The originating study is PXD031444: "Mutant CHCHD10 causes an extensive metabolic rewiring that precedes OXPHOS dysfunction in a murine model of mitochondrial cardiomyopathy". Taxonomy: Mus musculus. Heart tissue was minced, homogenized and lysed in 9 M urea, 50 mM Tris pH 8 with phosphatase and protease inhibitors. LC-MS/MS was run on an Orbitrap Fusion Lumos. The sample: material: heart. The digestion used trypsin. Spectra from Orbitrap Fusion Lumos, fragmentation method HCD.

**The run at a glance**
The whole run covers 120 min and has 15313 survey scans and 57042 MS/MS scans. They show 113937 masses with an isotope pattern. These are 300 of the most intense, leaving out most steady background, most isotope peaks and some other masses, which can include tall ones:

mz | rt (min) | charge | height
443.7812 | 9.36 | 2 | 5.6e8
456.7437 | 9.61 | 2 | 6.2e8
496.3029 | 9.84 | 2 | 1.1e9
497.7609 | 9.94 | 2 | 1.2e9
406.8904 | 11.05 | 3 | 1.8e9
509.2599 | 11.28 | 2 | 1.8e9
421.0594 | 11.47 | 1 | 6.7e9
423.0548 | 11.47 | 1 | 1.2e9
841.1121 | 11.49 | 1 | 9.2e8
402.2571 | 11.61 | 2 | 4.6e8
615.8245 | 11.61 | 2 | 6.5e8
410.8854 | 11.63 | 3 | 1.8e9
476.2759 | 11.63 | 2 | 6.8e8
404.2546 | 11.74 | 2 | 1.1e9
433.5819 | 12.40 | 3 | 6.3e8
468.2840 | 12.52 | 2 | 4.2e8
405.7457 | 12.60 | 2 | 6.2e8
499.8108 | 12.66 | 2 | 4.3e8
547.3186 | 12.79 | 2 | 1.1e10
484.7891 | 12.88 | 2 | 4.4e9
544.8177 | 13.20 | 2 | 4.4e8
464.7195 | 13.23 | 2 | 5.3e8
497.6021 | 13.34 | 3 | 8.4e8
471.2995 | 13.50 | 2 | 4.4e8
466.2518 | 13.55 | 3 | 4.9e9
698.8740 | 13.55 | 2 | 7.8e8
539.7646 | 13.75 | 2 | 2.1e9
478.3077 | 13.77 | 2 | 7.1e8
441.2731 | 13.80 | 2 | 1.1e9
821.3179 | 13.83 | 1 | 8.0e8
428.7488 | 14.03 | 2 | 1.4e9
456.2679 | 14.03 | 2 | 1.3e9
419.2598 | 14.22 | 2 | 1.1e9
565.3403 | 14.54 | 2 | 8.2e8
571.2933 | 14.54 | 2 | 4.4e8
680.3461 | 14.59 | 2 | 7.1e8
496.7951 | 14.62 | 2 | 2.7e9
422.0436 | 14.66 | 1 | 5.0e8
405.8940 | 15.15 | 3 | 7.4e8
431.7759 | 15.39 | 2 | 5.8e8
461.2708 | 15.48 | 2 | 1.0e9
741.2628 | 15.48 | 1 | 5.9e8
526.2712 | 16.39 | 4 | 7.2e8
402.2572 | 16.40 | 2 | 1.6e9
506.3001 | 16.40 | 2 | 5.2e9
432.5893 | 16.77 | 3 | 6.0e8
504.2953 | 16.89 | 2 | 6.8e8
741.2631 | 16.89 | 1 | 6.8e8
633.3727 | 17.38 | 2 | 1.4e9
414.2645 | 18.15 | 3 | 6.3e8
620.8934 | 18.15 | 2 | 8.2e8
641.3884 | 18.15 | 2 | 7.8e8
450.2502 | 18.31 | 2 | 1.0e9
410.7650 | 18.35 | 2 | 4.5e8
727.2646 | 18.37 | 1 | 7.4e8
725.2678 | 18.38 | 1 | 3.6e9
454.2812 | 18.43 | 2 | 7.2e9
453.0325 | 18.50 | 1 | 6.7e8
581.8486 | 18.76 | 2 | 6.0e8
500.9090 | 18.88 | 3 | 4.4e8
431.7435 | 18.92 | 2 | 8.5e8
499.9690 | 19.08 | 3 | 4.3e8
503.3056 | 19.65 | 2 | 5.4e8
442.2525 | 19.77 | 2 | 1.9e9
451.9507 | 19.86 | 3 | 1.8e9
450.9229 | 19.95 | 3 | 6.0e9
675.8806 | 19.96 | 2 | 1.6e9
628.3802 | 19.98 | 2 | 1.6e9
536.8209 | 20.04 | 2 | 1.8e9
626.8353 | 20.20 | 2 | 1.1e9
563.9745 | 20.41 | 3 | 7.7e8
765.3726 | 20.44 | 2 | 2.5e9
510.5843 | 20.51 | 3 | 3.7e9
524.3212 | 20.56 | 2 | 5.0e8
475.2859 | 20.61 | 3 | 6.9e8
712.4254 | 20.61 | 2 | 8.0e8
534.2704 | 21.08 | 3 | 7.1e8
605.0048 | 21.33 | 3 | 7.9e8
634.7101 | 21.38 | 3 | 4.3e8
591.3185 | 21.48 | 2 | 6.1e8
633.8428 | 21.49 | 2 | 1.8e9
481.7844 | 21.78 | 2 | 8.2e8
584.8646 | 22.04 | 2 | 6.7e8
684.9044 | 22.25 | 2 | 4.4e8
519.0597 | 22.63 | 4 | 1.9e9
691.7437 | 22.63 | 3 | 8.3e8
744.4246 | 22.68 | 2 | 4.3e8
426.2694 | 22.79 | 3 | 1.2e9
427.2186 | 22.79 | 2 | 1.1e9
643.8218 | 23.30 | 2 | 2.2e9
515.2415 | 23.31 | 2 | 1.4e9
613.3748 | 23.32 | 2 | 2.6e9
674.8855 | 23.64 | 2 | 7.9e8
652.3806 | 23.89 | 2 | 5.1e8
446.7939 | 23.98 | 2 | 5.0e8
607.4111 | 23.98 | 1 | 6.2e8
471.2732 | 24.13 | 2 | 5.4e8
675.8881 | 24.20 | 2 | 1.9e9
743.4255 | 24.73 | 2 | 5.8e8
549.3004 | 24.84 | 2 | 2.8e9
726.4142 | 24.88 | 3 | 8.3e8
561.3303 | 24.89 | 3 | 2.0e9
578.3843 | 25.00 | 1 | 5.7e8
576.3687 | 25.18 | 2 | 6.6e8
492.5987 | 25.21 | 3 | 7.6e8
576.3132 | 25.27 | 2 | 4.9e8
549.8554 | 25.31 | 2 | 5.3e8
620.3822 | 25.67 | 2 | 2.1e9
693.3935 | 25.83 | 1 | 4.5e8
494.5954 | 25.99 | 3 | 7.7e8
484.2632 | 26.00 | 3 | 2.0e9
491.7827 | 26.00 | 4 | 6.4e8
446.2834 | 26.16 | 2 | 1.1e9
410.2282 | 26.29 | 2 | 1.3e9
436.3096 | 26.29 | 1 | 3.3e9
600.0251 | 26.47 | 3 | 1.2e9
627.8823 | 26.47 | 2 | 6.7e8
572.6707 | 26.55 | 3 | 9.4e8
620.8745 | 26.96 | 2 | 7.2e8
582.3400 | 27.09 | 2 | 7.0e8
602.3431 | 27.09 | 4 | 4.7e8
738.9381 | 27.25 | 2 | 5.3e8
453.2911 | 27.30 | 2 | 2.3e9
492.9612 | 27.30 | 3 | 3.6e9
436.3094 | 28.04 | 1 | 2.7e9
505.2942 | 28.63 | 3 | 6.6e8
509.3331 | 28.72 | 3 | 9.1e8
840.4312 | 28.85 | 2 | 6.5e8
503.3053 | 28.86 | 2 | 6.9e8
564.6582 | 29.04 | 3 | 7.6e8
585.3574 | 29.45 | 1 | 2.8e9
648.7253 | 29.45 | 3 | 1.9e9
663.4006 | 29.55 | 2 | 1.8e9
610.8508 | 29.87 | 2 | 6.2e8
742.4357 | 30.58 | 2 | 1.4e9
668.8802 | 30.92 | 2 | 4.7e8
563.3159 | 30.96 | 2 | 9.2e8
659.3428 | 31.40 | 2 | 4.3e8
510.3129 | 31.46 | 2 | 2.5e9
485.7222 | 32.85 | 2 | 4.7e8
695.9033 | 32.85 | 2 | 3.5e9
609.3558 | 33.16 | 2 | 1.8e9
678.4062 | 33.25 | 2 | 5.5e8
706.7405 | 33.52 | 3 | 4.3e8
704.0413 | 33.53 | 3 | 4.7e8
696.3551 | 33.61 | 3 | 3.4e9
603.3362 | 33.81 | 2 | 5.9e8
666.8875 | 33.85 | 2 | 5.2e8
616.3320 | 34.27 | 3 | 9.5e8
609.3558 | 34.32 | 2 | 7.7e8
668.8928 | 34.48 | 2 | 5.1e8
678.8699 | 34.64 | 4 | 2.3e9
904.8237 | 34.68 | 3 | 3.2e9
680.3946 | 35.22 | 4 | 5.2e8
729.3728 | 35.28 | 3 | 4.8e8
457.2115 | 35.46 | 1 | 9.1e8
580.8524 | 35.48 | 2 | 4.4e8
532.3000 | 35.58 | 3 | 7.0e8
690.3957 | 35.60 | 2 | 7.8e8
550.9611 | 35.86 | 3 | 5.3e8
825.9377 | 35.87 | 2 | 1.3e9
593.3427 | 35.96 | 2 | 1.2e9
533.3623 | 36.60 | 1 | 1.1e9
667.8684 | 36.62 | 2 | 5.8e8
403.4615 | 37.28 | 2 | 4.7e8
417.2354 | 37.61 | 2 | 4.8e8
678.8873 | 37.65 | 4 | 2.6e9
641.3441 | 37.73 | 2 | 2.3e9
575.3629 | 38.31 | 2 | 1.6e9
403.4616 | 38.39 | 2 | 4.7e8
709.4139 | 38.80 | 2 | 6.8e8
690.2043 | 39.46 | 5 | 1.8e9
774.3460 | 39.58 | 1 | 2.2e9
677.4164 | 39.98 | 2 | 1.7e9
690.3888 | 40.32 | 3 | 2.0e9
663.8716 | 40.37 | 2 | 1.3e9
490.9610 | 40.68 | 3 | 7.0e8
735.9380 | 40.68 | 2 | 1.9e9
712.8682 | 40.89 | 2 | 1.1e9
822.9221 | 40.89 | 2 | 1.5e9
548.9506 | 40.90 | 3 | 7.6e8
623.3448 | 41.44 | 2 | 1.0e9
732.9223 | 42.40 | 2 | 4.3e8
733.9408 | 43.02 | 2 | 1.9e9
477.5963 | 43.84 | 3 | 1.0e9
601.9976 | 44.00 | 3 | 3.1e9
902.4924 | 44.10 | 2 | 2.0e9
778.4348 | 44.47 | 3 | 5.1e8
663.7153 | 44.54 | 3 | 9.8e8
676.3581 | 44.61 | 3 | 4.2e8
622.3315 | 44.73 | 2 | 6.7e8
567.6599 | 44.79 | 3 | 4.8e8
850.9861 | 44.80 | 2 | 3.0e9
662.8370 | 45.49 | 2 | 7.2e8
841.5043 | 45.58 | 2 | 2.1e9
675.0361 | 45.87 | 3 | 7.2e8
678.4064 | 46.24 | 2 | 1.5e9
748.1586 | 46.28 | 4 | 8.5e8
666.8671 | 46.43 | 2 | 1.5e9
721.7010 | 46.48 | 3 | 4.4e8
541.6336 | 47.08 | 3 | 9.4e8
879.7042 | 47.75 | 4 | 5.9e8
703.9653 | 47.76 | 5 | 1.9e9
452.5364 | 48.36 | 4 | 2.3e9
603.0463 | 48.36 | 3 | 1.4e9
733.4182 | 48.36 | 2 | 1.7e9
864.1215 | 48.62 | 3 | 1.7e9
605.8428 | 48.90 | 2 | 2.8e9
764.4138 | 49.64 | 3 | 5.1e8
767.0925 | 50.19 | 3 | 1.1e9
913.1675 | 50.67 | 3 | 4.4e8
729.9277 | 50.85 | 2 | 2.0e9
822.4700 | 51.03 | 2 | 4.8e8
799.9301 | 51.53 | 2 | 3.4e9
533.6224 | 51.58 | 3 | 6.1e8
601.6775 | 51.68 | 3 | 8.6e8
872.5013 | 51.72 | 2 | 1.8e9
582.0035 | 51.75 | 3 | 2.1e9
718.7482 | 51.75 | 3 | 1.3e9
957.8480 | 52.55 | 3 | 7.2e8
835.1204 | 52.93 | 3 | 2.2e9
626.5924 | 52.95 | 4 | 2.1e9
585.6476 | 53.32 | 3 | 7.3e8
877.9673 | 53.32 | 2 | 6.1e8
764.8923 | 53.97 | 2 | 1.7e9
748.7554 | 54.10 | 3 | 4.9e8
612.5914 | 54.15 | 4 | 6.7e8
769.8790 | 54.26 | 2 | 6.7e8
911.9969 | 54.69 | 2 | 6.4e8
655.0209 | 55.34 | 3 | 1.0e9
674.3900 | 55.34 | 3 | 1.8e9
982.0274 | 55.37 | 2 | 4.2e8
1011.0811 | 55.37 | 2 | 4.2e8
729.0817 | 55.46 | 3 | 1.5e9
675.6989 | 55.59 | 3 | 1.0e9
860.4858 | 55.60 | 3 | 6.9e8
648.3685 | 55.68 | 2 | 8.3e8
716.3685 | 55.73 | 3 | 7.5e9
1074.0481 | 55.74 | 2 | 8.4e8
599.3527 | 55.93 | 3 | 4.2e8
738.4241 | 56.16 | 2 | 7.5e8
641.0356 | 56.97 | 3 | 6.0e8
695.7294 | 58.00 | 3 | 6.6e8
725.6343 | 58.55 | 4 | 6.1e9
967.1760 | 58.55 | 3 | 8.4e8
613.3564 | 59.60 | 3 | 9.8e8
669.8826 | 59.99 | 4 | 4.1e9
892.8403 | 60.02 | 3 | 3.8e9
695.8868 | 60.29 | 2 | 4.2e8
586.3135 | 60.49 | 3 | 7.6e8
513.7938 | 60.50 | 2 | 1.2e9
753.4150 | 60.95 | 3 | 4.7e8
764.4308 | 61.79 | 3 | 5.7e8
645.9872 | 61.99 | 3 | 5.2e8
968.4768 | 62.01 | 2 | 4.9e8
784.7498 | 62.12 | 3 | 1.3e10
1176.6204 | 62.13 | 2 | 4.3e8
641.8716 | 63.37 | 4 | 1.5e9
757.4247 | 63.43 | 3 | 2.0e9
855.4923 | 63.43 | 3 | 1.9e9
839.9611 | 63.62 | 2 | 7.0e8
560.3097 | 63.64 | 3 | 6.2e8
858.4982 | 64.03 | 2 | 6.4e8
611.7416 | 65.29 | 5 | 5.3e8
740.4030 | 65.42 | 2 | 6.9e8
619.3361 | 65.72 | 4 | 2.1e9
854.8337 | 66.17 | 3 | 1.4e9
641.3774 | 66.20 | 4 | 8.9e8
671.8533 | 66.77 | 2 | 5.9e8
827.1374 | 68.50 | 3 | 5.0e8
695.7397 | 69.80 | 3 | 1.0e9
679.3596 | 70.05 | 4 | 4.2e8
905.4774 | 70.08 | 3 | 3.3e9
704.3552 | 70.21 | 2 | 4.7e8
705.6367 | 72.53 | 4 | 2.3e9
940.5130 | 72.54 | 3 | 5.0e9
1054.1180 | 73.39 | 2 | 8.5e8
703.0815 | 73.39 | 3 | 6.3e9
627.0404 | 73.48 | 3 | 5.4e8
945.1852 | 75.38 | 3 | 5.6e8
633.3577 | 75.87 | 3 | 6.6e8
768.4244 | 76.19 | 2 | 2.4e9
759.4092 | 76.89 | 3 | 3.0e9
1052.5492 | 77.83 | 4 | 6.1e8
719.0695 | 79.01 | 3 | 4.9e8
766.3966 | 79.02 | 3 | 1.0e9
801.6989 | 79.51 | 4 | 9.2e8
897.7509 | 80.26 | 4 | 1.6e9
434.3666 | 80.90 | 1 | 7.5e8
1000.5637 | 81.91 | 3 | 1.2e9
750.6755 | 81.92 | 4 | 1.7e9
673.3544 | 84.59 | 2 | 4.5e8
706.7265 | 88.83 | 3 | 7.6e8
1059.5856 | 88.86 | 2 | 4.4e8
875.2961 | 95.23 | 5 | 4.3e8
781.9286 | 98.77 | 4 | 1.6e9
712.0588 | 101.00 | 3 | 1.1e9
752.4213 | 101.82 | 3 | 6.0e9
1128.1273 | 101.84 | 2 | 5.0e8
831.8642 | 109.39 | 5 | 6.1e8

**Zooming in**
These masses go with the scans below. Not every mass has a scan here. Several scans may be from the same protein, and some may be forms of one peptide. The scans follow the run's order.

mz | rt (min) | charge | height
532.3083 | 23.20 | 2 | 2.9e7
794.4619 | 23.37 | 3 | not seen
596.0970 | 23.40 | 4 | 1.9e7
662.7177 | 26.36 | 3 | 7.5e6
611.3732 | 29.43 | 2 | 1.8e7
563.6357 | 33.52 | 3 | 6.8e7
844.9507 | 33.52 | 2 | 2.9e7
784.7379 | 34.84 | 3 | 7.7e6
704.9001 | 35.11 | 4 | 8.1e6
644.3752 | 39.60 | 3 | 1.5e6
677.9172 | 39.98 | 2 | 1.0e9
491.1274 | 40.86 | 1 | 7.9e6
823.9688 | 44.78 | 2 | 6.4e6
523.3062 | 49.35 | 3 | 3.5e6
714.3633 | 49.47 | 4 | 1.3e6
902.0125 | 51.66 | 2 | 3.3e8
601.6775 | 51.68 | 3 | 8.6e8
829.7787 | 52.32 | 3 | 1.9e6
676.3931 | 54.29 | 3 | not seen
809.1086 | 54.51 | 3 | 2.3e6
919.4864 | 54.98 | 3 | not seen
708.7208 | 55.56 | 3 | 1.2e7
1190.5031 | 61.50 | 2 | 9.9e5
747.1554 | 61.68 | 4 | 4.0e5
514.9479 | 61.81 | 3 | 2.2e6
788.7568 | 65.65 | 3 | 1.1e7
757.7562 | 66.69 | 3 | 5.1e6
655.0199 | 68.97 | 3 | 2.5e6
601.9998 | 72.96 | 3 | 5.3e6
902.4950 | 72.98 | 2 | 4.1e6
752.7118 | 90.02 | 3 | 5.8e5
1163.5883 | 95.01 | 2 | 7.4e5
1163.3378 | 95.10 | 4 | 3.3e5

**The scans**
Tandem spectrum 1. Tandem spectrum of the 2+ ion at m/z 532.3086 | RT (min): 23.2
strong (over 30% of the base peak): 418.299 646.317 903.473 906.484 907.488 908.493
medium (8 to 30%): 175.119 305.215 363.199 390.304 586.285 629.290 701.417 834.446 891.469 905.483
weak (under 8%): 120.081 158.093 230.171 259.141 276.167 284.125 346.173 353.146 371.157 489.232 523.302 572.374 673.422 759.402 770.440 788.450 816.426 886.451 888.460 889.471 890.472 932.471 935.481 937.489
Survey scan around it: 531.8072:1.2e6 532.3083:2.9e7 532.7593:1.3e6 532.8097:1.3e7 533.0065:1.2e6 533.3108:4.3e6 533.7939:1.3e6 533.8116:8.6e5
Labelled peaks: y1-17 = 158.093; y1 = 175.119; y2-17 = 259.141; y2 = 276.167; internal PGE = 284.125; cleaved tag = 305.215; y3-17 = 346.173; y3 = 363.199; internal PGES = 371.157; a1 = 390.304; b1 = 418.299; p-18^2 = 523.302; b3 = 572.374; y6-17 = 629.290; y6 = 646.317; a4 = 673.422; b4 = 701.417; b5-18 = 770.440; b5 = 788.450
Possible identities:
1. (+304.21)-LPGESTR, 99%

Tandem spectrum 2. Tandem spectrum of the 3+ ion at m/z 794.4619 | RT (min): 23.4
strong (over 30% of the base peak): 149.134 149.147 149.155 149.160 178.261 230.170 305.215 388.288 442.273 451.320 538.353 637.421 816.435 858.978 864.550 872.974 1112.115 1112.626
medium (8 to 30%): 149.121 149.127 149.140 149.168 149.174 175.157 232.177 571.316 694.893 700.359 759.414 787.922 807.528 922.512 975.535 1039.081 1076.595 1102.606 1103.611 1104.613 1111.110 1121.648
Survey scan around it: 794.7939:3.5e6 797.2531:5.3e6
Labelled peaks: cleaved tag = 305.215; b1 = 442.273; y1 = 451.320; y2 = 538.353; b2 = 571.316; y3 = 637.421; b6^2 = 694.893; b3 = 700.359; b7^2 = 759.414; b8^2 = 787.922; y5 = 807.528; b9^2 = 816.435; y6 = 864.550; b10^2 = 872.974; b11^2 = 922.512; y8-17 = 1104.613; y8 = 1121.648
Possible identities:
1. (+304.21)-HEEK(+304.21)QQEGGIVSK(+304.21), 99%

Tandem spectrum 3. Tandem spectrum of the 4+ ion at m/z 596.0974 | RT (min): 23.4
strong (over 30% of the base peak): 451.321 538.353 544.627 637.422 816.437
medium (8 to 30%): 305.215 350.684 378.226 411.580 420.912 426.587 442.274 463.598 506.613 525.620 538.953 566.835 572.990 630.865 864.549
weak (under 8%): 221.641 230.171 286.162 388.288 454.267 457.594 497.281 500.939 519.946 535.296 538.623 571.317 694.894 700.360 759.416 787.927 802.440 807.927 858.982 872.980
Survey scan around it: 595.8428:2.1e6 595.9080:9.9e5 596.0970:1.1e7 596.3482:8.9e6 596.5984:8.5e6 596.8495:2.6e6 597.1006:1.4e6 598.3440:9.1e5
Same neutral mass as scan 2, in a different charge state and at about the same time. Recurring here: scan 2's b7^2, b8^2, b9^2, b10^2, y1, y2, y3 and y6.
Labelled peaks: b1^2 = 221.641; b2^2 = 286.162; cleaved tag = 305.215; b3^2 = 350.684; b4^3 = 378.226; b5^3 = 420.912; b1 = 442.274; y1 = 451.321; b6^3 = 463.598; b7^3 = 506.613; b8^3 = 525.620; y2 = 538.353; b9^3 = 544.627; b4^2 = 566.835; b2 = 571.317; b5^2 = 630.865; y3 = 637.422; b6^2 = 694.894; b3 = 700.360; b7^2 = 759.416; b8^2 = 787.927; b9-17^2 = 807.927; b9^2 = 816.437; y6 = 864.549; b10^2 = 872.980
Possible identities:
1. (+304.21)-HEEK(+304.21)QQEGGIVSK(+304.21), 99%

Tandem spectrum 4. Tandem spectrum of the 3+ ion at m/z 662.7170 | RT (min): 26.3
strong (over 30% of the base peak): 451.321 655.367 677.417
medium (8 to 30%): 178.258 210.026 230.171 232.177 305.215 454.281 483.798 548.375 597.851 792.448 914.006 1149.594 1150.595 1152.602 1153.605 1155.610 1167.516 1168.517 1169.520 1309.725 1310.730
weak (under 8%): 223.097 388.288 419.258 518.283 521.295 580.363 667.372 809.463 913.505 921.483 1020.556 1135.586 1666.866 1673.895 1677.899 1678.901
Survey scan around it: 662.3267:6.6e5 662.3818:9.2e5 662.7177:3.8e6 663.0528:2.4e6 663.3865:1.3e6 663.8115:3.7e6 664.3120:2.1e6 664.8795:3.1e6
Labelled peaks: cleaved tag = 305.215; b1 = 419.258; y1 = 451.321; b3^2 = 483.798; y2 = 580.363; b5^2 = 597.851; b6^2 = 655.367; y3 = 677.417; y4 = 792.448; y5 = 921.483; y6 = 1020.556; y7 = 1135.586; b6 = 1309.725; b6 M+1 = 1310.730
Possible identities:
1. (+304.21)-NK(+304.21)DVEDPEK(+304.21), 99%

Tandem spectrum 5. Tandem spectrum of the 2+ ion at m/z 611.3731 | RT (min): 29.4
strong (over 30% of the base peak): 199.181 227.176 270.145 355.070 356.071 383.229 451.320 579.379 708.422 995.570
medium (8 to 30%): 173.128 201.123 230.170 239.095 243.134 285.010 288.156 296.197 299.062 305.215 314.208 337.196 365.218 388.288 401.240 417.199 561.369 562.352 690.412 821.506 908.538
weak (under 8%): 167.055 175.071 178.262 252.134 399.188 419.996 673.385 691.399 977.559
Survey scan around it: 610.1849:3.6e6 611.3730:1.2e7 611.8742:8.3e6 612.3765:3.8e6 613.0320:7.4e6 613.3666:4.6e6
Labelled peaks: internal IS-28 = 173.128; internal SS = 175.071; a2 = 199.181; internal IS = 201.123; b2 = 227.176; internal IE = 243.134; internal ISS-18 = 270.145; internal ISS = 288.156; b3-18 = 296.197; cleaved tag = 305.215; b3 = 314.208; b4-18 = 383.229; b4 = 401.240; internal SSIE = 417.199; y1 = 451.320; y2-18 = 561.369; y2-17 = 562.352; y2 = 579.379; y3-18 = 690.412; y3-17 = 691.399; y3 = 708.422; y4 = 821.506; y5 = 908.538; y6-18 = 977.559; y6 = 995.570
Possible identities:
1. IISSIEQK(+304.21), 99%

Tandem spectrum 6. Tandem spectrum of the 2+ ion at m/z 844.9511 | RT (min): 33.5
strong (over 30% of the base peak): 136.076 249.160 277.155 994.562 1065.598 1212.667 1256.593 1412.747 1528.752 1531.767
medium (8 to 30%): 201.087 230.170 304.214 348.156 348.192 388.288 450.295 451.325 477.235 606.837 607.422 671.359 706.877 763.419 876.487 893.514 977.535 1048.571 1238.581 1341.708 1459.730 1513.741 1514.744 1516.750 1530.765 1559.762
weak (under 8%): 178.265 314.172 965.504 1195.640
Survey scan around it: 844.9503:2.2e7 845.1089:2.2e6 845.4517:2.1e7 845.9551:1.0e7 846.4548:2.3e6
Labelled peaks: imm(Y) = 136.076; internal AE = 201.087; a2 = 249.160; b2 = 277.155; internal LAE = 314.172; internal AEF = 348.156; b3 = 348.192; y1 = 451.325; b4 = 477.235; y8^2 = 606.837; y2 = 607.422; y9^2 = 671.359; y10^2 = 706.877; y11^2 = 763.419; y5-17 = 876.487; y5 = 893.514; y6-17 = 977.535; y6 = 994.562; y7-17 = 1048.571; y7 = 1065.598; y8-17 = 1195.640; y8 = 1212.667; b11 = 1238.581; y9 = 1341.708; y10 = 1412.747
Possible identities:
1. YLAEFATGNDRK(+304.21), 99%

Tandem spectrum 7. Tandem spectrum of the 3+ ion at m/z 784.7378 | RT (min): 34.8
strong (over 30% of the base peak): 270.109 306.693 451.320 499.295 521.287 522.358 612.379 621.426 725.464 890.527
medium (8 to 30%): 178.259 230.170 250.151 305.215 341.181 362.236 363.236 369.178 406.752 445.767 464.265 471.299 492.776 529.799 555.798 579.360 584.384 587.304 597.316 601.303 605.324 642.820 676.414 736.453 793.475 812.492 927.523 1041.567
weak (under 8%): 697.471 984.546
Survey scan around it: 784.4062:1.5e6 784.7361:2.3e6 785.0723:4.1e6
Labelled peaks: b2^2 = 250.151; internal PGD = 270.109; cleaved tag = 305.215; b3^2 = 306.693; b1 = 362.236; b4^2 = 363.236; internal PGDV = 369.178; b5^2 = 406.752; y6^2 = 445.767; y1 = 451.320; b6^2 = 464.265; a2 = 471.299; b7^2 = 492.776; b2 = 499.295; b8^2 = 521.287; y2 = 522.358; a3 = 584.384; b9^2 = 601.303; b3 = 612.379; y3 = 621.426; b10-18^2 = 642.820; a4 = 697.471; b4 = 725.464; y4 = 736.453; y5 = 793.475; b5 = 812.492; y6 = 890.527; b6 = 927.523; b7 = 984.546; b8 = 1041.567
Possible identities:
1. (+304.21)-GHIISDGGC(+57.02)TC(+57.02)PGDVAK(+304.21), 99%

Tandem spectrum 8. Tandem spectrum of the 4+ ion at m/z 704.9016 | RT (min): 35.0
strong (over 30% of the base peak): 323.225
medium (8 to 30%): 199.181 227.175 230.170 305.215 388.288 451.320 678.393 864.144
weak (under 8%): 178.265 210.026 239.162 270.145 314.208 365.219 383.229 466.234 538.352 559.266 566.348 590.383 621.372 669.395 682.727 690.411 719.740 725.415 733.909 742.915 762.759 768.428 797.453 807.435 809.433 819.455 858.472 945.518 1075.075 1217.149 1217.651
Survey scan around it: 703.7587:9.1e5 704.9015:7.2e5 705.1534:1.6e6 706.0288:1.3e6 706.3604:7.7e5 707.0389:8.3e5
Compared with scan 5, the neutral mass is about 1594.85 Da heavier. Shared peaks include scan 5's b2, b3 and y1.
Labelled peaks: a2 = 199.181; b2 = 227.175; cleaved tag = 305.215; b3 = 314.208; b4-18 = 383.229; y1 = 451.320; y2 = 566.348; y6^2 = 621.372; y7-18^2 = 669.395; y7^2 = 678.393; y10^3 = 682.727; internal EQK(+304.21) = 690.411; y11^3 = 725.415; y8-18^2 = 733.909; y8^2 = 742.915; y12^3 = 768.428; y9^2 = 807.435; y5 = 809.433; internal EQK(+304.21)E = 819.455; y15^3 = 864.144
Possible identities:
1. IISSIEQK(+304.21)EENK(+304.21)GGEDK(+304.21), 99%

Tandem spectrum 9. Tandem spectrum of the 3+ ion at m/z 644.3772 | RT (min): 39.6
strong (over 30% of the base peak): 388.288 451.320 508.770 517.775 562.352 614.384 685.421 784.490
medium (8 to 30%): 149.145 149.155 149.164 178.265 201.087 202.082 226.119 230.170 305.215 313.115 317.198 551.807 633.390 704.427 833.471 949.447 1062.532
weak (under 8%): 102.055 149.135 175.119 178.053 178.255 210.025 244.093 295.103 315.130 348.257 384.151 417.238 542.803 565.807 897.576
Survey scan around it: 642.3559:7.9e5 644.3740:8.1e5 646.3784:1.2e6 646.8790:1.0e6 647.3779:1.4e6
Labelled peaks: imm(E) = 102.055; internal EA = 201.087; internal NS = 202.082; internal EN = 244.093; cleaved tag = 305.215; internal AEN = 315.130; b3^2 = 317.198; b5^2 = 417.238; y1 = 451.320; b7-18^2 = 508.770; b7^2 = 517.775; b2 = 562.352; b8-17^2 = 565.807; y2 = 614.384; b3 = 633.390; y3 = 685.421; b4 = 704.427; y4 = 784.490; b5 = 833.471; y5 = 897.576
Possible identities:
1. K(+304.21)EAAENSLVAYK(+304.21), 85%
2. (+304.21)-KEAAENSLVAYK(+304.21), 15%

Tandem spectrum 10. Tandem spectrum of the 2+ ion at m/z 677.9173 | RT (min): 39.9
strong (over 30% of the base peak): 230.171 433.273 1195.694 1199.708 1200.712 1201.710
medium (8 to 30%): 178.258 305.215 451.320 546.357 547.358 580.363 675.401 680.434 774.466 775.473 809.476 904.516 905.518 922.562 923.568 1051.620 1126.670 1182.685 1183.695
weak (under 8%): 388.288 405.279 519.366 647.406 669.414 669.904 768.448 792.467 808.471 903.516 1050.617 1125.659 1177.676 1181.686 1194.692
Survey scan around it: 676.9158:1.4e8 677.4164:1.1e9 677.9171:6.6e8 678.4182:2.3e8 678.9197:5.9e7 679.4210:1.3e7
Labelled peaks: -
Possible identities: no confident match

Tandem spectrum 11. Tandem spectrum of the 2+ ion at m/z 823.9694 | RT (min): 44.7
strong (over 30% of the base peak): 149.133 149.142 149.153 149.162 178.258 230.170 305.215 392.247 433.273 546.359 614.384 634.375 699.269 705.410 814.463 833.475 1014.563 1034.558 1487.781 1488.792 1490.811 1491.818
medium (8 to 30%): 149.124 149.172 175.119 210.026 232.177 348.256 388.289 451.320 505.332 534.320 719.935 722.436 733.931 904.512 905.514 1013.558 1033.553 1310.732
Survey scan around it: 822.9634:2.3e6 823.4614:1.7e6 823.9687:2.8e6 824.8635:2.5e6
Labelled peaks: cleaved tag = 305.215; y1 = 451.320; b2 = 546.359; y2 = 614.384; b5 = 904.512; b5 M+1 = 905.514; y5 = 1014.563; b6 = 1033.553; b6 M+1 = 1034.558
Possible identities:
1. (+304.21)-IQSDREYK(+304.21), 45%
2. (+304.21)-LQSDREYK(+304.21), 45%

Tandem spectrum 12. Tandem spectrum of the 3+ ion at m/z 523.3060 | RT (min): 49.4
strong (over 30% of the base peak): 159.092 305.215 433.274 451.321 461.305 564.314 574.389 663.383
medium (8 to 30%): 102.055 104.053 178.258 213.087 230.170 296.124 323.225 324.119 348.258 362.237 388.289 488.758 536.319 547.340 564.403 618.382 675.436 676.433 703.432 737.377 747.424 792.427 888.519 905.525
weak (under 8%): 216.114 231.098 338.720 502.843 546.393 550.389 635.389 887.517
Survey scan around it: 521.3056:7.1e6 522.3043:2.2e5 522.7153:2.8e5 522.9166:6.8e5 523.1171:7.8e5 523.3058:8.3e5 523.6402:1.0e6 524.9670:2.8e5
Labelled peaks: imm(E) = 102.055; imm(M) = 104.053; internal TE(-18.01) = 213.087; internal ET = 231.098; cleaved tag = 305.215; b1 = 433.274; y1 = 451.321; a2 = 536.319; y2-18 = 546.393; b2 = 564.314; y2 = 564.403; a3 = 635.389; b3 = 663.383; y3 = 675.436; b4 = 792.427; y5-18 = 887.517; y5 = 905.525
Possible identities:
1. (+304.21)-QMVETE(-18.01)LK(+304.21), 60%
2. (+304.21)-QMVET(-18.01)ELK(+304.21), 30%

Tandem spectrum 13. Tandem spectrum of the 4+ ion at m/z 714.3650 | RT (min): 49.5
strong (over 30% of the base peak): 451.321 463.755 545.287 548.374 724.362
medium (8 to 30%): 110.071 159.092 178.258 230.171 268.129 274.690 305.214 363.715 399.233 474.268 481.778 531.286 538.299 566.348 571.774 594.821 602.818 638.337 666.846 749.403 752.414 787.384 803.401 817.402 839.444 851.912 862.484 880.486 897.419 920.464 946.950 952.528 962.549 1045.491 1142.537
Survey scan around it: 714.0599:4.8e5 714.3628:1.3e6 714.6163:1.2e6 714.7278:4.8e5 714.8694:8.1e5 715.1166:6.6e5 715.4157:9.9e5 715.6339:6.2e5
Labelled peaks: imm(H) = 110.071; imm(W) = 159.092; y2^2 = 274.690; cleaved tag = 305.214; y1 = 451.321; b5^2 = 474.268; y6^2 = 481.778; b6^2 = 538.299; y2 = 548.374; b7^2 = 602.818; b8^2 = 638.337; b9^2 = 666.846; b10^2 = 724.362; b11^2 = 817.402; b12^2 = 897.419; b13^2 = 946.950; y6 = 962.549
Possible identities:
1. (+304.21)-HYQTIQEAGDWC(+57.02)VPSTEPK(+304.21), 99%

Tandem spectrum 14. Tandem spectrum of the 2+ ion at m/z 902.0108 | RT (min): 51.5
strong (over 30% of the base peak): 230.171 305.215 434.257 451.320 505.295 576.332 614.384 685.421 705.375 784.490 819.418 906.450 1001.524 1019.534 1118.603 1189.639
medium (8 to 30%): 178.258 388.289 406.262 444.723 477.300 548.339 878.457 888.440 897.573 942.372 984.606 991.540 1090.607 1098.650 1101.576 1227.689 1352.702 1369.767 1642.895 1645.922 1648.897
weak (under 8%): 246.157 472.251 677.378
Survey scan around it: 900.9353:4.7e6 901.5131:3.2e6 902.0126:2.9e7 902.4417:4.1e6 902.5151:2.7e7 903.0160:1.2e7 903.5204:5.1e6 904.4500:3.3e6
Relative to scan 9, this peptide measures about 128.10 Da lighter. Shared peaks include that scan's y1, y2, y3, y4 and y5. Moved by the same mass: scan 9's b2 to 434.257 (b1 here), b3 to 505.295 (b2 here), b4 to 576.332 (b3 here), b5 to 705.375 (b4 here).
Labelled peaks: cleaved tag = 305.215; a1 = 406.262; b1 = 434.257; y1 = 451.320; a2 = 477.300; b2 = 505.295; a3 = 548.339; b3 = 576.332; y2 = 614.384; a4 = 677.378; y3 = 685.421; b4 = 705.375; y4 = 784.490; b5 = 819.418; a6 = 878.457; b6-18 = 888.440; y5 = 897.573; b6 = 906.450; y6 = 984.606; a7 = 991.540; b7-18 = 1001.524; b7 = 1019.534; a8 = 1090.607; y7 = 1098.650; b8-17 = 1101.576; b8 = 1118.603; b9 = 1189.639; y8 = 1227.689; b10 = 1352.702; y10 = 1369.767
Possible identities:
1. (+304.21)-EAAENSLVAYK(+304.21), 99%

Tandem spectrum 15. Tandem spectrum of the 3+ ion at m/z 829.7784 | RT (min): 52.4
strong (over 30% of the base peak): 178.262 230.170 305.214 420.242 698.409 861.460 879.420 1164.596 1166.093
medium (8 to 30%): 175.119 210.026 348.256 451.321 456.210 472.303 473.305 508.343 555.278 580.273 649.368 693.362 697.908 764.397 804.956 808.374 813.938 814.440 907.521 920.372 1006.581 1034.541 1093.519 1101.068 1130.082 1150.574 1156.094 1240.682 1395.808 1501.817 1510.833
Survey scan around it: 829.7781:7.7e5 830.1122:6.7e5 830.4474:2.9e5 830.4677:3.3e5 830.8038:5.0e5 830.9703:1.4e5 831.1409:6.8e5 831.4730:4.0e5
Labelled peaks: y1 = 175.119; cleaved tag = 305.214; b1 = 420.242; b2 = 580.273; b3 = 693.362; y9^2 = 697.908; y9^2 M+1 = 698.409; b4 = 764.397; y11^2 = 804.956; b9^2 = 813.938; b9^2 M+1 = 814.440; y7 = 861.460; b5 = 879.420; y15^2 = 1034.541; b7 = 1093.519
Possible identities:
1. (+304.21)-DC(+57.02)LADVDTK(+304.21)PAYQNLR, 99%

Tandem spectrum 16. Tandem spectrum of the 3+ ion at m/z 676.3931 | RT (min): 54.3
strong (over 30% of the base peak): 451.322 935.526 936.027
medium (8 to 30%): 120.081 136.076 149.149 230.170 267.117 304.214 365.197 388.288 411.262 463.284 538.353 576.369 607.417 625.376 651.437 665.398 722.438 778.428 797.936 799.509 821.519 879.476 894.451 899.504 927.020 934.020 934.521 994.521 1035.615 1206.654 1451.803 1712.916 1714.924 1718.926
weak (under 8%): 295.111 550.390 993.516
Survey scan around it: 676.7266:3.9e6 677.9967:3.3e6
Labelled peaks: y2^2 = 304.214; y4^2 = 411.262; y1 = 451.322; b2 = 463.284; b3 = 576.369; y2 = 607.417; y8^2 = 625.376; b5 = 778.428; y4 = 821.519; b6 = 879.476; y6 = 1035.615; b9 = 1206.654; y10 = 1451.803
Possible identities:
1. (+304.21)-GTISDTIVDVDRK(+304.21), 99%

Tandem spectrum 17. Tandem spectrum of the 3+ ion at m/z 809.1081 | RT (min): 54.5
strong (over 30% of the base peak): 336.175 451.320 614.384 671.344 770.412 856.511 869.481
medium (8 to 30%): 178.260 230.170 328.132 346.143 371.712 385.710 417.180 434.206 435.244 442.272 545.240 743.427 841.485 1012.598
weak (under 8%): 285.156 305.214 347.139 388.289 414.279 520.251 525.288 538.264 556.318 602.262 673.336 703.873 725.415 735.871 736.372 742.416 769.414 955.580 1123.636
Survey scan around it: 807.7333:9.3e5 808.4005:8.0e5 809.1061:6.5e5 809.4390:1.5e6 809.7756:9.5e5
Labelled peaks: internal QGV = 285.156; cleaved tag = 305.214; internal PTM(+15.99)-18 = 328.132; b3^2 = 336.175; internal PTM(+15.99) = 346.143; internal M(+15.99)AQ = 347.139; b4^2 = 385.710; a1 = 414.279; internal PTM(+15.99)A = 417.180; b5^2 = 435.244; b1 = 442.272; y1 = 451.320; b7-18^2 = 525.288; internal PTM(+15.99)AQ = 545.240; b2 = 556.318; internal PTM(+15.99)AQG = 602.262; y2 = 614.384; b3 = 671.344; y3-18 = 725.415; b11^2 = 735.871; b11^2 M+1 = 736.372; a4 = 742.416; y3 = 743.427; b4 = 770.412; a5 = 841.485; y4 = 856.511; b5 = 869.481; y5 = 955.580; y6 = 1012.598; y7-17 = 1123.636
Possible identities:
1. (+304.21)-HNDVVPTM(+15.99)AQGVLEYK(+304.21), 95%

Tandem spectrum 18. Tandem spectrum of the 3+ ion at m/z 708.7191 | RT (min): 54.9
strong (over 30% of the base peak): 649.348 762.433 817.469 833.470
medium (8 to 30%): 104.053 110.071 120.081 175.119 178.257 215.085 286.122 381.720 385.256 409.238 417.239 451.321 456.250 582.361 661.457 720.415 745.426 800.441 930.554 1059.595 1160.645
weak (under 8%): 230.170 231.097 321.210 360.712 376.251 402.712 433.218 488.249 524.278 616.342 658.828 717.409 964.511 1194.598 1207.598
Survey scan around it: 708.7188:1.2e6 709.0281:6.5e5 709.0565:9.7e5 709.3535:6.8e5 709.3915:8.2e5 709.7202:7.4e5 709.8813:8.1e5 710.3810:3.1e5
Labelled peaks: imm(M) = 104.053; imm(H) = 110.071; y1 = 175.119; internal TE = 231.097; y6^2 = 360.712; b1 = 376.251; y3 = 385.256; y7^2 = 409.238; internal PPTH = 433.218; b4 = 649.348; y6 = 720.415; b5 = 762.433; y7-17 = 800.441; y7 = 817.469; b6 = 833.470; y8 = 930.554; b7 = 964.511; y9 = 1059.595; y10 = 1160.645; b9 = 1194.598
Possible identities:
1. (+304.21)-AASDIAMTELPPTHPIR, 99%

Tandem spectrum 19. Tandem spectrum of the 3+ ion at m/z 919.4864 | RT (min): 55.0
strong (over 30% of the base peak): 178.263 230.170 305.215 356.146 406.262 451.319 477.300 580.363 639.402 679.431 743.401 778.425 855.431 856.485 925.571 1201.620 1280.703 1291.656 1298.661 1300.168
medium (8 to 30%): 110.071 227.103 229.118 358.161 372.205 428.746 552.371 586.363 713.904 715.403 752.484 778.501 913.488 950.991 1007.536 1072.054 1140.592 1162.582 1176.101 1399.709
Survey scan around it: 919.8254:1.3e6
Labelled peaks: imm(H) = 110.071; cleaved tag = 305.215; b4^2 = 372.205; b1 = 406.262; b5^2 = 428.746; y1 = 451.319; b2 = 477.300; y2 = 552.371; a3 = 586.363; y3 = 639.402; y9^2 = 713.904; a4 = 715.403; b4 = 743.401; y4 = 752.484; y10^2 = 778.425; b5 = 856.485; p-18^3 = 913.488; y13^2 = 950.991; y14^2 = 1007.536; y15^2 = 1072.054; y16^2 = 1140.592; y17^2 = 1176.101; b8 = 1201.620
Possible identities:
1. (+304.21)-TAHEIMVDEERQNFLSTK(+304.21), 90%

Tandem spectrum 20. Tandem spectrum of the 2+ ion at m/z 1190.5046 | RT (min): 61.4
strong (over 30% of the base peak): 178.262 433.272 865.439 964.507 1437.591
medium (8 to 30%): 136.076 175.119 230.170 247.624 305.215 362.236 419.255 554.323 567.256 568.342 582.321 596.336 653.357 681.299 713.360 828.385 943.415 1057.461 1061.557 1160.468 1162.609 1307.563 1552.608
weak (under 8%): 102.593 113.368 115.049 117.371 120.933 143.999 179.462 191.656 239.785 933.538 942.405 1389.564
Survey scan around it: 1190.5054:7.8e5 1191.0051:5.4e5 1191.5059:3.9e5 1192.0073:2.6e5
Labelled peaks: imm(Y) = 136.076; y1 = 175.119; cleaved tag = 305.215; b1 = 362.236; b2 = 419.255; a3 = 554.323; y5 = 567.256; b3 = 582.321; y6 = 681.299; b4 = 713.360; b5 = 828.385; y8 = 942.405; b6 = 943.415; b8 = 1057.461; y10 = 1160.468; b10 = 1307.563; y13 = 1437.591
Possible identities:
1. (+304.21)-GGYMDDGGYSMNFNMSSSR, 99%

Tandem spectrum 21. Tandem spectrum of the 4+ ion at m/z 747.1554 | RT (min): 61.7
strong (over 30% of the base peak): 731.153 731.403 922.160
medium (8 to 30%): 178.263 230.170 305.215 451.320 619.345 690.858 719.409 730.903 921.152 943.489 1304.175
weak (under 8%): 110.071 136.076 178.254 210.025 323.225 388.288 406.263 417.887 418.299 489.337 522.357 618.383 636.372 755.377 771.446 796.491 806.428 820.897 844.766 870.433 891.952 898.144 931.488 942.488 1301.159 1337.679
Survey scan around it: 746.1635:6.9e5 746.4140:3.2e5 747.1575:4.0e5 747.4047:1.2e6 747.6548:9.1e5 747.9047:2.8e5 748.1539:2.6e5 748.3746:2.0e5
Labelled peaks: imm(Y) = 136.076; cleaved tag = 305.215; b1 = 418.299; y1 = 451.320; b2 = 489.337; b3 = 618.383; b9^2 = 690.858; p-64^4 = 731.153; p-64^4 M+1 = 731.403; b10^2 = 755.377; b11^2 = 820.897; b12^2 = 870.433; y10^2 = 942.488
Possible identities:
1. (+304.21)-LAEQAERYDEMVESM(+15.99)K(+304.21)K(+304.21), 98%

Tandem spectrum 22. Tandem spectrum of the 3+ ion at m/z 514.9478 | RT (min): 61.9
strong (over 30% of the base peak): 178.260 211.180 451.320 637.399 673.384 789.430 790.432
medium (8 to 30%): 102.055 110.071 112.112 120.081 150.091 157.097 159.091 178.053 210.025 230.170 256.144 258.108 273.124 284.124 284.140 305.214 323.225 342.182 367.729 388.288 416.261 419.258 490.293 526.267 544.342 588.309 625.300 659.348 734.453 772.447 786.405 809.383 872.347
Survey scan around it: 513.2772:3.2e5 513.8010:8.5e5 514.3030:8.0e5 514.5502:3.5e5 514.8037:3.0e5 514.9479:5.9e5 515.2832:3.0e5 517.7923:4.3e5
Labelled peaks: imm(E) = 102.055; imm(F) = 120.081; a2 = 157.097; imm(W) = 159.091; internal PGE = 284.124; cleaved tag = 305.214; internal PPF = 342.182; y3^2 = 367.729; y1 = 451.320; b5 = 526.267; internal PPFPGE = 625.300; y2 = 637.399; y3 = 734.453; b8 = 809.383
Possible identities:
1. SPPPFPGEPWK(+304.21), 65%

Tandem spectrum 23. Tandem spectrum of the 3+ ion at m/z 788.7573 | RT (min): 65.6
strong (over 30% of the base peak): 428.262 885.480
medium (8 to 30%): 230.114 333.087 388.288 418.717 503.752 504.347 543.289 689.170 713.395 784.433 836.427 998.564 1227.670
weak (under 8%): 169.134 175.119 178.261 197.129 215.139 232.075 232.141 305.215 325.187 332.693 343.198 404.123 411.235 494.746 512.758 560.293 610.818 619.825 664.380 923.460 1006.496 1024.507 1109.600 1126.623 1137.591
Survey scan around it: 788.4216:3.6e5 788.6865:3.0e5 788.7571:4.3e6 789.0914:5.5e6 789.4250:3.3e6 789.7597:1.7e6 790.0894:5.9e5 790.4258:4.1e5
Labelled peaks: internal PV-28 = 169.134; y1 = 175.119; internal PV = 197.129; internal TL = 215.139; internal TQ = 230.114; internal AC(+57.02) = 232.075; y2 = 232.141; cleaved tag = 305.215; internal LTQ-18 = 325.187; b3^2 = 332.693; internal C(+57.02)GD = 333.087; internal LTQ = 343.198; internal AC(+57.02)GD = 404.123; y4-17 = 411.235; b5^2 = 418.717; y4 = 428.262; b7-18^2 = 503.752; b2 = 504.347; b7^2 = 512.758; y5 = 543.289; b8-18^2 = 560.293; b9-18^2 = 610.818; b9^2 = 619.825; b3 = 664.380; y7 = 713.395; y8 = 784.433; b5 = 836.427; y9 = 885.480; b6 = 923.460; y10 = 998.564; b7-18 = 1006.496; b7 = 1024.507; y11-17 = 1109.600; y11 = 1126.623; b8 = 1137.591; y12 = 1227.670
Possible identities:
1. K(+304.21)AC(+57.02)GDSTLTQITAGLDPVGR, 95%

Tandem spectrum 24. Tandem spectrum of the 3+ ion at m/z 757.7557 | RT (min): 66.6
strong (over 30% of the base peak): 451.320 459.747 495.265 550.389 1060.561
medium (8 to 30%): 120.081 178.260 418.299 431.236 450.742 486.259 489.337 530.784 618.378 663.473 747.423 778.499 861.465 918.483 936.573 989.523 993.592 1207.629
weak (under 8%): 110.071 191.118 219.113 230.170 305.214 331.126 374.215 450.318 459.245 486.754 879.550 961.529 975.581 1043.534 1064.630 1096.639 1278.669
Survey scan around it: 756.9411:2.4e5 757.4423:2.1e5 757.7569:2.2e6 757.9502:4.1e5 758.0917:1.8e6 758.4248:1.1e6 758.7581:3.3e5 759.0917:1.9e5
Labelled peaks: imm(F) = 120.081; internal AF-28 = 191.118; internal AF = 219.113; cleaved tag = 305.214; internal GGTD = 331.126; b1 = 418.299; y1 = 451.320; b2 = 489.337; y2 = 550.389; b3 = 618.378; y3 = 663.473; b4 = 747.423; y4 = 778.499; b5 = 861.465; y5 = 879.550; b6 = 918.483; y6 = 936.573; a7 = 961.529; y7-18 = 975.581; b7 = 989.523; y7 = 993.592; b8-17 = 1043.534; b8 = 1060.561; y8 = 1064.630; b9 = 1207.629; b10 = 1278.669
Possible identities:
1. (+304.21)-IAEENGAAFAGGTDLVK(+304.21), 99%

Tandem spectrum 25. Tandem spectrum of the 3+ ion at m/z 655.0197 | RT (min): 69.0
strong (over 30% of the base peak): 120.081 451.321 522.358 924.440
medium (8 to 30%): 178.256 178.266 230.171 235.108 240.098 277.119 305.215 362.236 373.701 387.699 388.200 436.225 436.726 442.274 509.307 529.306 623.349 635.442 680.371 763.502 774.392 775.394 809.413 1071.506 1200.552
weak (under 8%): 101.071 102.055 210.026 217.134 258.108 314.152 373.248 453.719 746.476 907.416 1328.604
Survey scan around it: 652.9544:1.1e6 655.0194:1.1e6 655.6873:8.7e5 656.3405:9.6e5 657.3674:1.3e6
Labelled peaks: imm(Q) = 101.071; imm(E) = 102.055; imm(F) = 120.081; internal EQ-18 = 240.098; internal EQ = 258.108; internal FE = 277.119; cleaved tag = 305.215; b1 = 362.236; y1 = 451.321; b2 = 509.307; y2 = 522.358; b3 = 623.349; y3 = 635.442; b4 = 680.371; y4-17 = 746.476; y4 = 763.502; b5 = 809.413; b6-17 = 907.416; b6 = 924.440; b7 = 1071.506; b8 = 1200.552; b9 = 1328.604
Possible identities:
1. (+304.21)-GFNGEDFEQLAK(+304.21), 99%

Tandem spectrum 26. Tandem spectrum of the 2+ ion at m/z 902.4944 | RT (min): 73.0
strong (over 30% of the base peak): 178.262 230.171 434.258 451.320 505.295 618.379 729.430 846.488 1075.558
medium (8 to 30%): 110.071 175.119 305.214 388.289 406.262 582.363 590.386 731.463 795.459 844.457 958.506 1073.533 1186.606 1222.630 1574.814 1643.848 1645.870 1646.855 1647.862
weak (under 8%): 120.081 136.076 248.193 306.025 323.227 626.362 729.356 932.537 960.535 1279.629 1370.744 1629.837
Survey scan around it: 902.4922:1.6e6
Labelled peaks: imm(F) = 120.081; cleaved tag = 305.214; a1 = 406.262; b1 = 434.258; y1 = 451.320; b2 = 505.295; y2 = 582.363; a3 = 590.386; b3 = 618.379; y3 = 729.430; b4 = 731.463; y4 = 844.457; b5 = 846.488; a6 = 932.537; y5 = 958.506; b6 = 960.535; y6 = 1073.533; b7 = 1075.558; y7 = 1186.606; b8 = 1222.630; y9 = 1370.744
Possible identities:
1. (+304.21)-EAILDNDFMK(+304.21), 99%

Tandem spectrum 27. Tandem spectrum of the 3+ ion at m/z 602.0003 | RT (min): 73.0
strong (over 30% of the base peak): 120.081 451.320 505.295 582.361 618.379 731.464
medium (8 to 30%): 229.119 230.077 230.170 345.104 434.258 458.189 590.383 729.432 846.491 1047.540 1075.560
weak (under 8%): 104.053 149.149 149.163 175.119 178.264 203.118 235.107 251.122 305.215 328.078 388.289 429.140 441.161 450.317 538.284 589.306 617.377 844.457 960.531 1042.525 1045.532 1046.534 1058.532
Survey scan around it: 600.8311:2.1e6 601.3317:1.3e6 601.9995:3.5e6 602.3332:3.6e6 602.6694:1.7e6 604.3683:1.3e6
The same neutral mass as scan 26, at another charge and at about the same time. Recurring here: that scan's b4, b5, b6, b7, y1, y2, y3 and y4.
Labelled peaks: imm(M) = 104.053; imm(F) = 120.081; internal LD = 229.119; internal DN = 230.077; cleaved tag = 305.215; internal DND = 345.104; b1 = 434.258; y1 = 451.320; internal LDND = 458.189; b2 = 505.295; y2 = 582.361; a3 = 590.383; b3 = 618.379; y3 = 729.432; b4 = 731.464; y4 = 844.457; b5 = 846.491; b6 = 960.531; b7-17 = 1058.532; b7 = 1075.560
Possible identities:
1. (+304.21)-EAILDNDFMK(+304.21), 99%

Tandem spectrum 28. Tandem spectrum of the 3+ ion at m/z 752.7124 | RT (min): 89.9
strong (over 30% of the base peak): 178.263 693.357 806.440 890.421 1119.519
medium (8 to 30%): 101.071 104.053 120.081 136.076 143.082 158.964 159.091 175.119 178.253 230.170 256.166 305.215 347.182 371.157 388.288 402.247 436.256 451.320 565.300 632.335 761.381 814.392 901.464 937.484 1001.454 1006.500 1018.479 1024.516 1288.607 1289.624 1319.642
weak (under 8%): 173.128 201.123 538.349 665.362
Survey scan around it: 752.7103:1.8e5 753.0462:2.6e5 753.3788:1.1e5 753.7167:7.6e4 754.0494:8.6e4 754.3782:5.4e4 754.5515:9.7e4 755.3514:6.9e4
Labelled peaks: imm(Q) = 101.071; imm(M) = 104.053; internal SI-28 = 173.128; y1 = 175.119; internal SI = 201.123; cleaved tag = 305.215; y3 = 402.247; b1 = 436.256; b2 = 565.300; y5 = 632.335; a3 = 665.362; b3 = 693.357; y6 = 761.381; b4 = 806.440; y7 = 890.421; b5 = 937.484; y8-17 = 1001.454; b6-18 = 1006.500; y8 = 1018.479; b6 = 1024.516; y9 = 1119.519; y11 = 1319.642
Possible identities:
1. (+304.21)-MEQLMSITQEETENLR, 99%

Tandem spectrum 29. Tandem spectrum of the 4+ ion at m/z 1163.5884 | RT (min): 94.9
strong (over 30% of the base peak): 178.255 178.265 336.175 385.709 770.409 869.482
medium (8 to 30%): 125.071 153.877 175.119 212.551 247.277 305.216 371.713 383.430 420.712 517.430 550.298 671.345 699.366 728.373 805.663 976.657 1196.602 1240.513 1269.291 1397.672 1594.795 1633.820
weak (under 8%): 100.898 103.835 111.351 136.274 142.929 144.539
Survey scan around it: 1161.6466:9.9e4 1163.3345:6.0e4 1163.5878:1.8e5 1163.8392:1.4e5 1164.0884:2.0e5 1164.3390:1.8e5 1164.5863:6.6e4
Labelled peaks: y1 = 175.119; cleaved tag = 305.216; b3^2 = 336.175; b4^2 = 385.709; y4 = 550.298; b3 = 671.345; b10^2 = 699.366; b4 = 770.409; b5 = 869.482; y9 = 1196.602; y11 = 1397.672
Possible identities:
1. (+304.21)-HNDVVPTMAQGVLEYK(+304.21)DTYGDDPVSNQNIQYFLDR with an M+1 precursor, 45%
2. (+304.21)-HNDVVPTMAQGVLEYK(+304.21)DTYGDDPVSN(+0.98)QNIQYFLDR, 10%

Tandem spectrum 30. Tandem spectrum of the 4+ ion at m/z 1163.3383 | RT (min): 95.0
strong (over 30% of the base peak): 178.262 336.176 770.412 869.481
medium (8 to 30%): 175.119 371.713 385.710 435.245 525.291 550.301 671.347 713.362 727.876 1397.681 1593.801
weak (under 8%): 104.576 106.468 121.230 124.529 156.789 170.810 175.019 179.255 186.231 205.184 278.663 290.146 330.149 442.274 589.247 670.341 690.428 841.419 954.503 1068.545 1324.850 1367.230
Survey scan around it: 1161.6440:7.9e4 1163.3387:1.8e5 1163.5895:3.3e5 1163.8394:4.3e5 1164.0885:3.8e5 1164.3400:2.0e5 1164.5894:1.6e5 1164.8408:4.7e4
Compared with scan 17, this peptide measures about 2225.02 Da heavier. Recurring here: scan 17's b1, b3, b3^2, b4, b4^2, b5 and b5^2.
Labelled peaks: y1 = 175.119; b2^2 = 278.663; y2 = 290.146; internal PTM = 330.149; b3^2 = 336.176; b4^2 = 385.710; b5^2 = 435.245; b1 = 442.274; b7-18^2 = 525.291; y4 = 550.301; b3 = 671.347; y5 = 713.362; b11^2 = 727.876; b4 = 770.412; y6 = 841.419; b5 = 869.481; y7 = 954.503; y8 = 1068.545; y11 = 1397.681; y13 = 1593.801
Possible identities:
1. (+304.21)-HNDVVPTMAQGVLEYK(+304.21)DTYGDDPVSNQNIQYFLDR, 90%

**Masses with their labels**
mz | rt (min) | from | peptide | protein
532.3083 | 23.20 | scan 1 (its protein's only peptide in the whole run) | (+304.21)-LPGESTR | Sdr39u1 (rests on one peptide)
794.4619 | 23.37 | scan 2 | (+304.21)-HEEK(+304.21)QQEGGIVSK(+304.21) | Hspb8
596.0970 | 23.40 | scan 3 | (+304.21)-HEEK(+304.21)QQEGGIVSK(+304.21) | Hspb8
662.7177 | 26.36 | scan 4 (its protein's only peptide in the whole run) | (+304.21)-NK(+304.21)DVEDPEK(+304.21) | Etfrf1 (rests on one peptide)
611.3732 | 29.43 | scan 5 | IISSIEQK(+304.21) | Ywhae
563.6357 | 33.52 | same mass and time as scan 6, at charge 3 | YLAEFATGNDRK(+304.21) | Ywhae
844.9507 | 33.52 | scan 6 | YLAEFATGNDRK(+304.21) | Ywhae
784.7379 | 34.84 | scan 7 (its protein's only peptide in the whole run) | (+304.21)-GHIISDGGC(+57.02)TC(+57.02)PGDVAK(+304.21) | Gmpr (rests on one peptide)
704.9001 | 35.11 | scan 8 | IISSIEQK(+304.21)EENK(+304.21)GGEDK(+304.21) | Ywhae
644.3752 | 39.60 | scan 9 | K(+304.21)EAAENSLVAYK(+304.21) (site uncertain) | Ywhae
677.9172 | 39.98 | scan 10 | not assigned | -
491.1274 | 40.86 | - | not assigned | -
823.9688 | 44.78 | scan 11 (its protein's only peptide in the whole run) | (+304.21)-IQSDREYK(+304.21) (I or L uncertain) | Neb (rests on one peptide)
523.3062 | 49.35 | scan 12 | (+304.21)-QMVETE(-18.01)LK(+304.21) (site uncertain) | Ywhae
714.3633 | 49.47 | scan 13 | (+304.21)-HYQTIQEAGDWC(+57.02)VPSTEPK(+304.21) | Pdk2
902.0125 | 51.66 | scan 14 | (+304.21)-EAAENSLVAYK(+304.21) | Ywhae
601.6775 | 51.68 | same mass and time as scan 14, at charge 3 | (+304.21)-EAAENSLVAYK(+304.21) | Ywhae
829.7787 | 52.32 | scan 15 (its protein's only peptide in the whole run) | (+304.21)-DC(+57.02)LADVDTK(+304.21)PAYQNLR | Bod1 (or a close relative) (rests on one peptide)
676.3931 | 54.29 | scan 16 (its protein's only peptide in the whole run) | (+304.21)-GTISDTIVDVDRK(+304.21) | Dhrs7b (rests on one peptide)
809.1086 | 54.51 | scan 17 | (+304.21)-HNDVVPTM(+15.99)AQGVLEYK(+304.21) | Pdk2 (or a close relative)
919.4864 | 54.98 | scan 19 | (+304.21)-TAHEIMVDEERQNFLSTK(+304.21) | Mrpl1
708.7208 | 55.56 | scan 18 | (+304.21)-AASDIAMTELPPTHPIR | Ywhae
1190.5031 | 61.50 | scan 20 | (+304.21)-GGYMDDGGYSMNFNMSSSR | Rbmxl1
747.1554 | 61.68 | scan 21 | (+304.21)-LAEQAERYDEMVESM(+15.99)K(+304.21)K(+304.21) | Ywhae
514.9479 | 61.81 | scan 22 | SPPPFPGEPWK(+304.21) (uncertain) | Hspb8, if the peptide is right
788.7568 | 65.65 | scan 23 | K(+304.21)AC(+57.02)GDSTLTQITAGLDPVGR | Gnb2
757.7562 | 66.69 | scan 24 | (+304.21)-IAEENGAAFAGGTDLVK(+304.21) | Mrpl1
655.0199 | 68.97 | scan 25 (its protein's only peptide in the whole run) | (+304.21)-GFNGEDFEQLAK(+304.21) | Cnst (rests on one peptide)
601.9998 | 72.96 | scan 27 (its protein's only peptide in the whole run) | (+304.21)-EAILDNDFMK(+304.21) | Prkg1 (rests on one peptide)
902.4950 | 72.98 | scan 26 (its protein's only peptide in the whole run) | (+304.21)-EAILDNDFMK(+304.21) | Prkg1 (rests on one peptide)
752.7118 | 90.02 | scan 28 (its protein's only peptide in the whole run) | (+304.21)-MEQLMSITQEETENLR | Lrsam1 (rests on one peptide)
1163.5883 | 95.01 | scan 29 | (+304.21)-HNDVVPTMAQGVLEYK(+304.21)DTYGDDPVSNQNIQYFLDR with an M+1 precursor (only a guess) | Pdk2, if the peptide is right
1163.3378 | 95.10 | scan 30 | (+304.21)-HNDVVPTMAQGVLEYK(+304.21)DTYGDDPVSNQNIQYFLDR | Pdk2

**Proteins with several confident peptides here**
- Scans 5, 6, 8, 9, 12, 14, 18 and 21: 8 peptides of 14-3-3 protein epsilon (Ywhae, P62259). These scans cover residues 13-29, 62-78, 87-94 and 131-170 of its 255 residues.
- Scans 13, 17 and 30: 3 peptides of [Pyruvate dehydrogenase (acetyl-transferring)] kinase isozyme 2, mitochondrial (Pdk2, Q9JK42). These scans cover residues 123-157 and 381-399 of its 407 residues. 1 of the peptides could also come from a close relative. Scan 29 may belong here too.
- Scans 19 and 24: 2 peptides of Large ribosomal subunit protein uL1m (Mrpl1, Q99N96). These scans cover residues 174-190 and 244-261 of its 336 residues.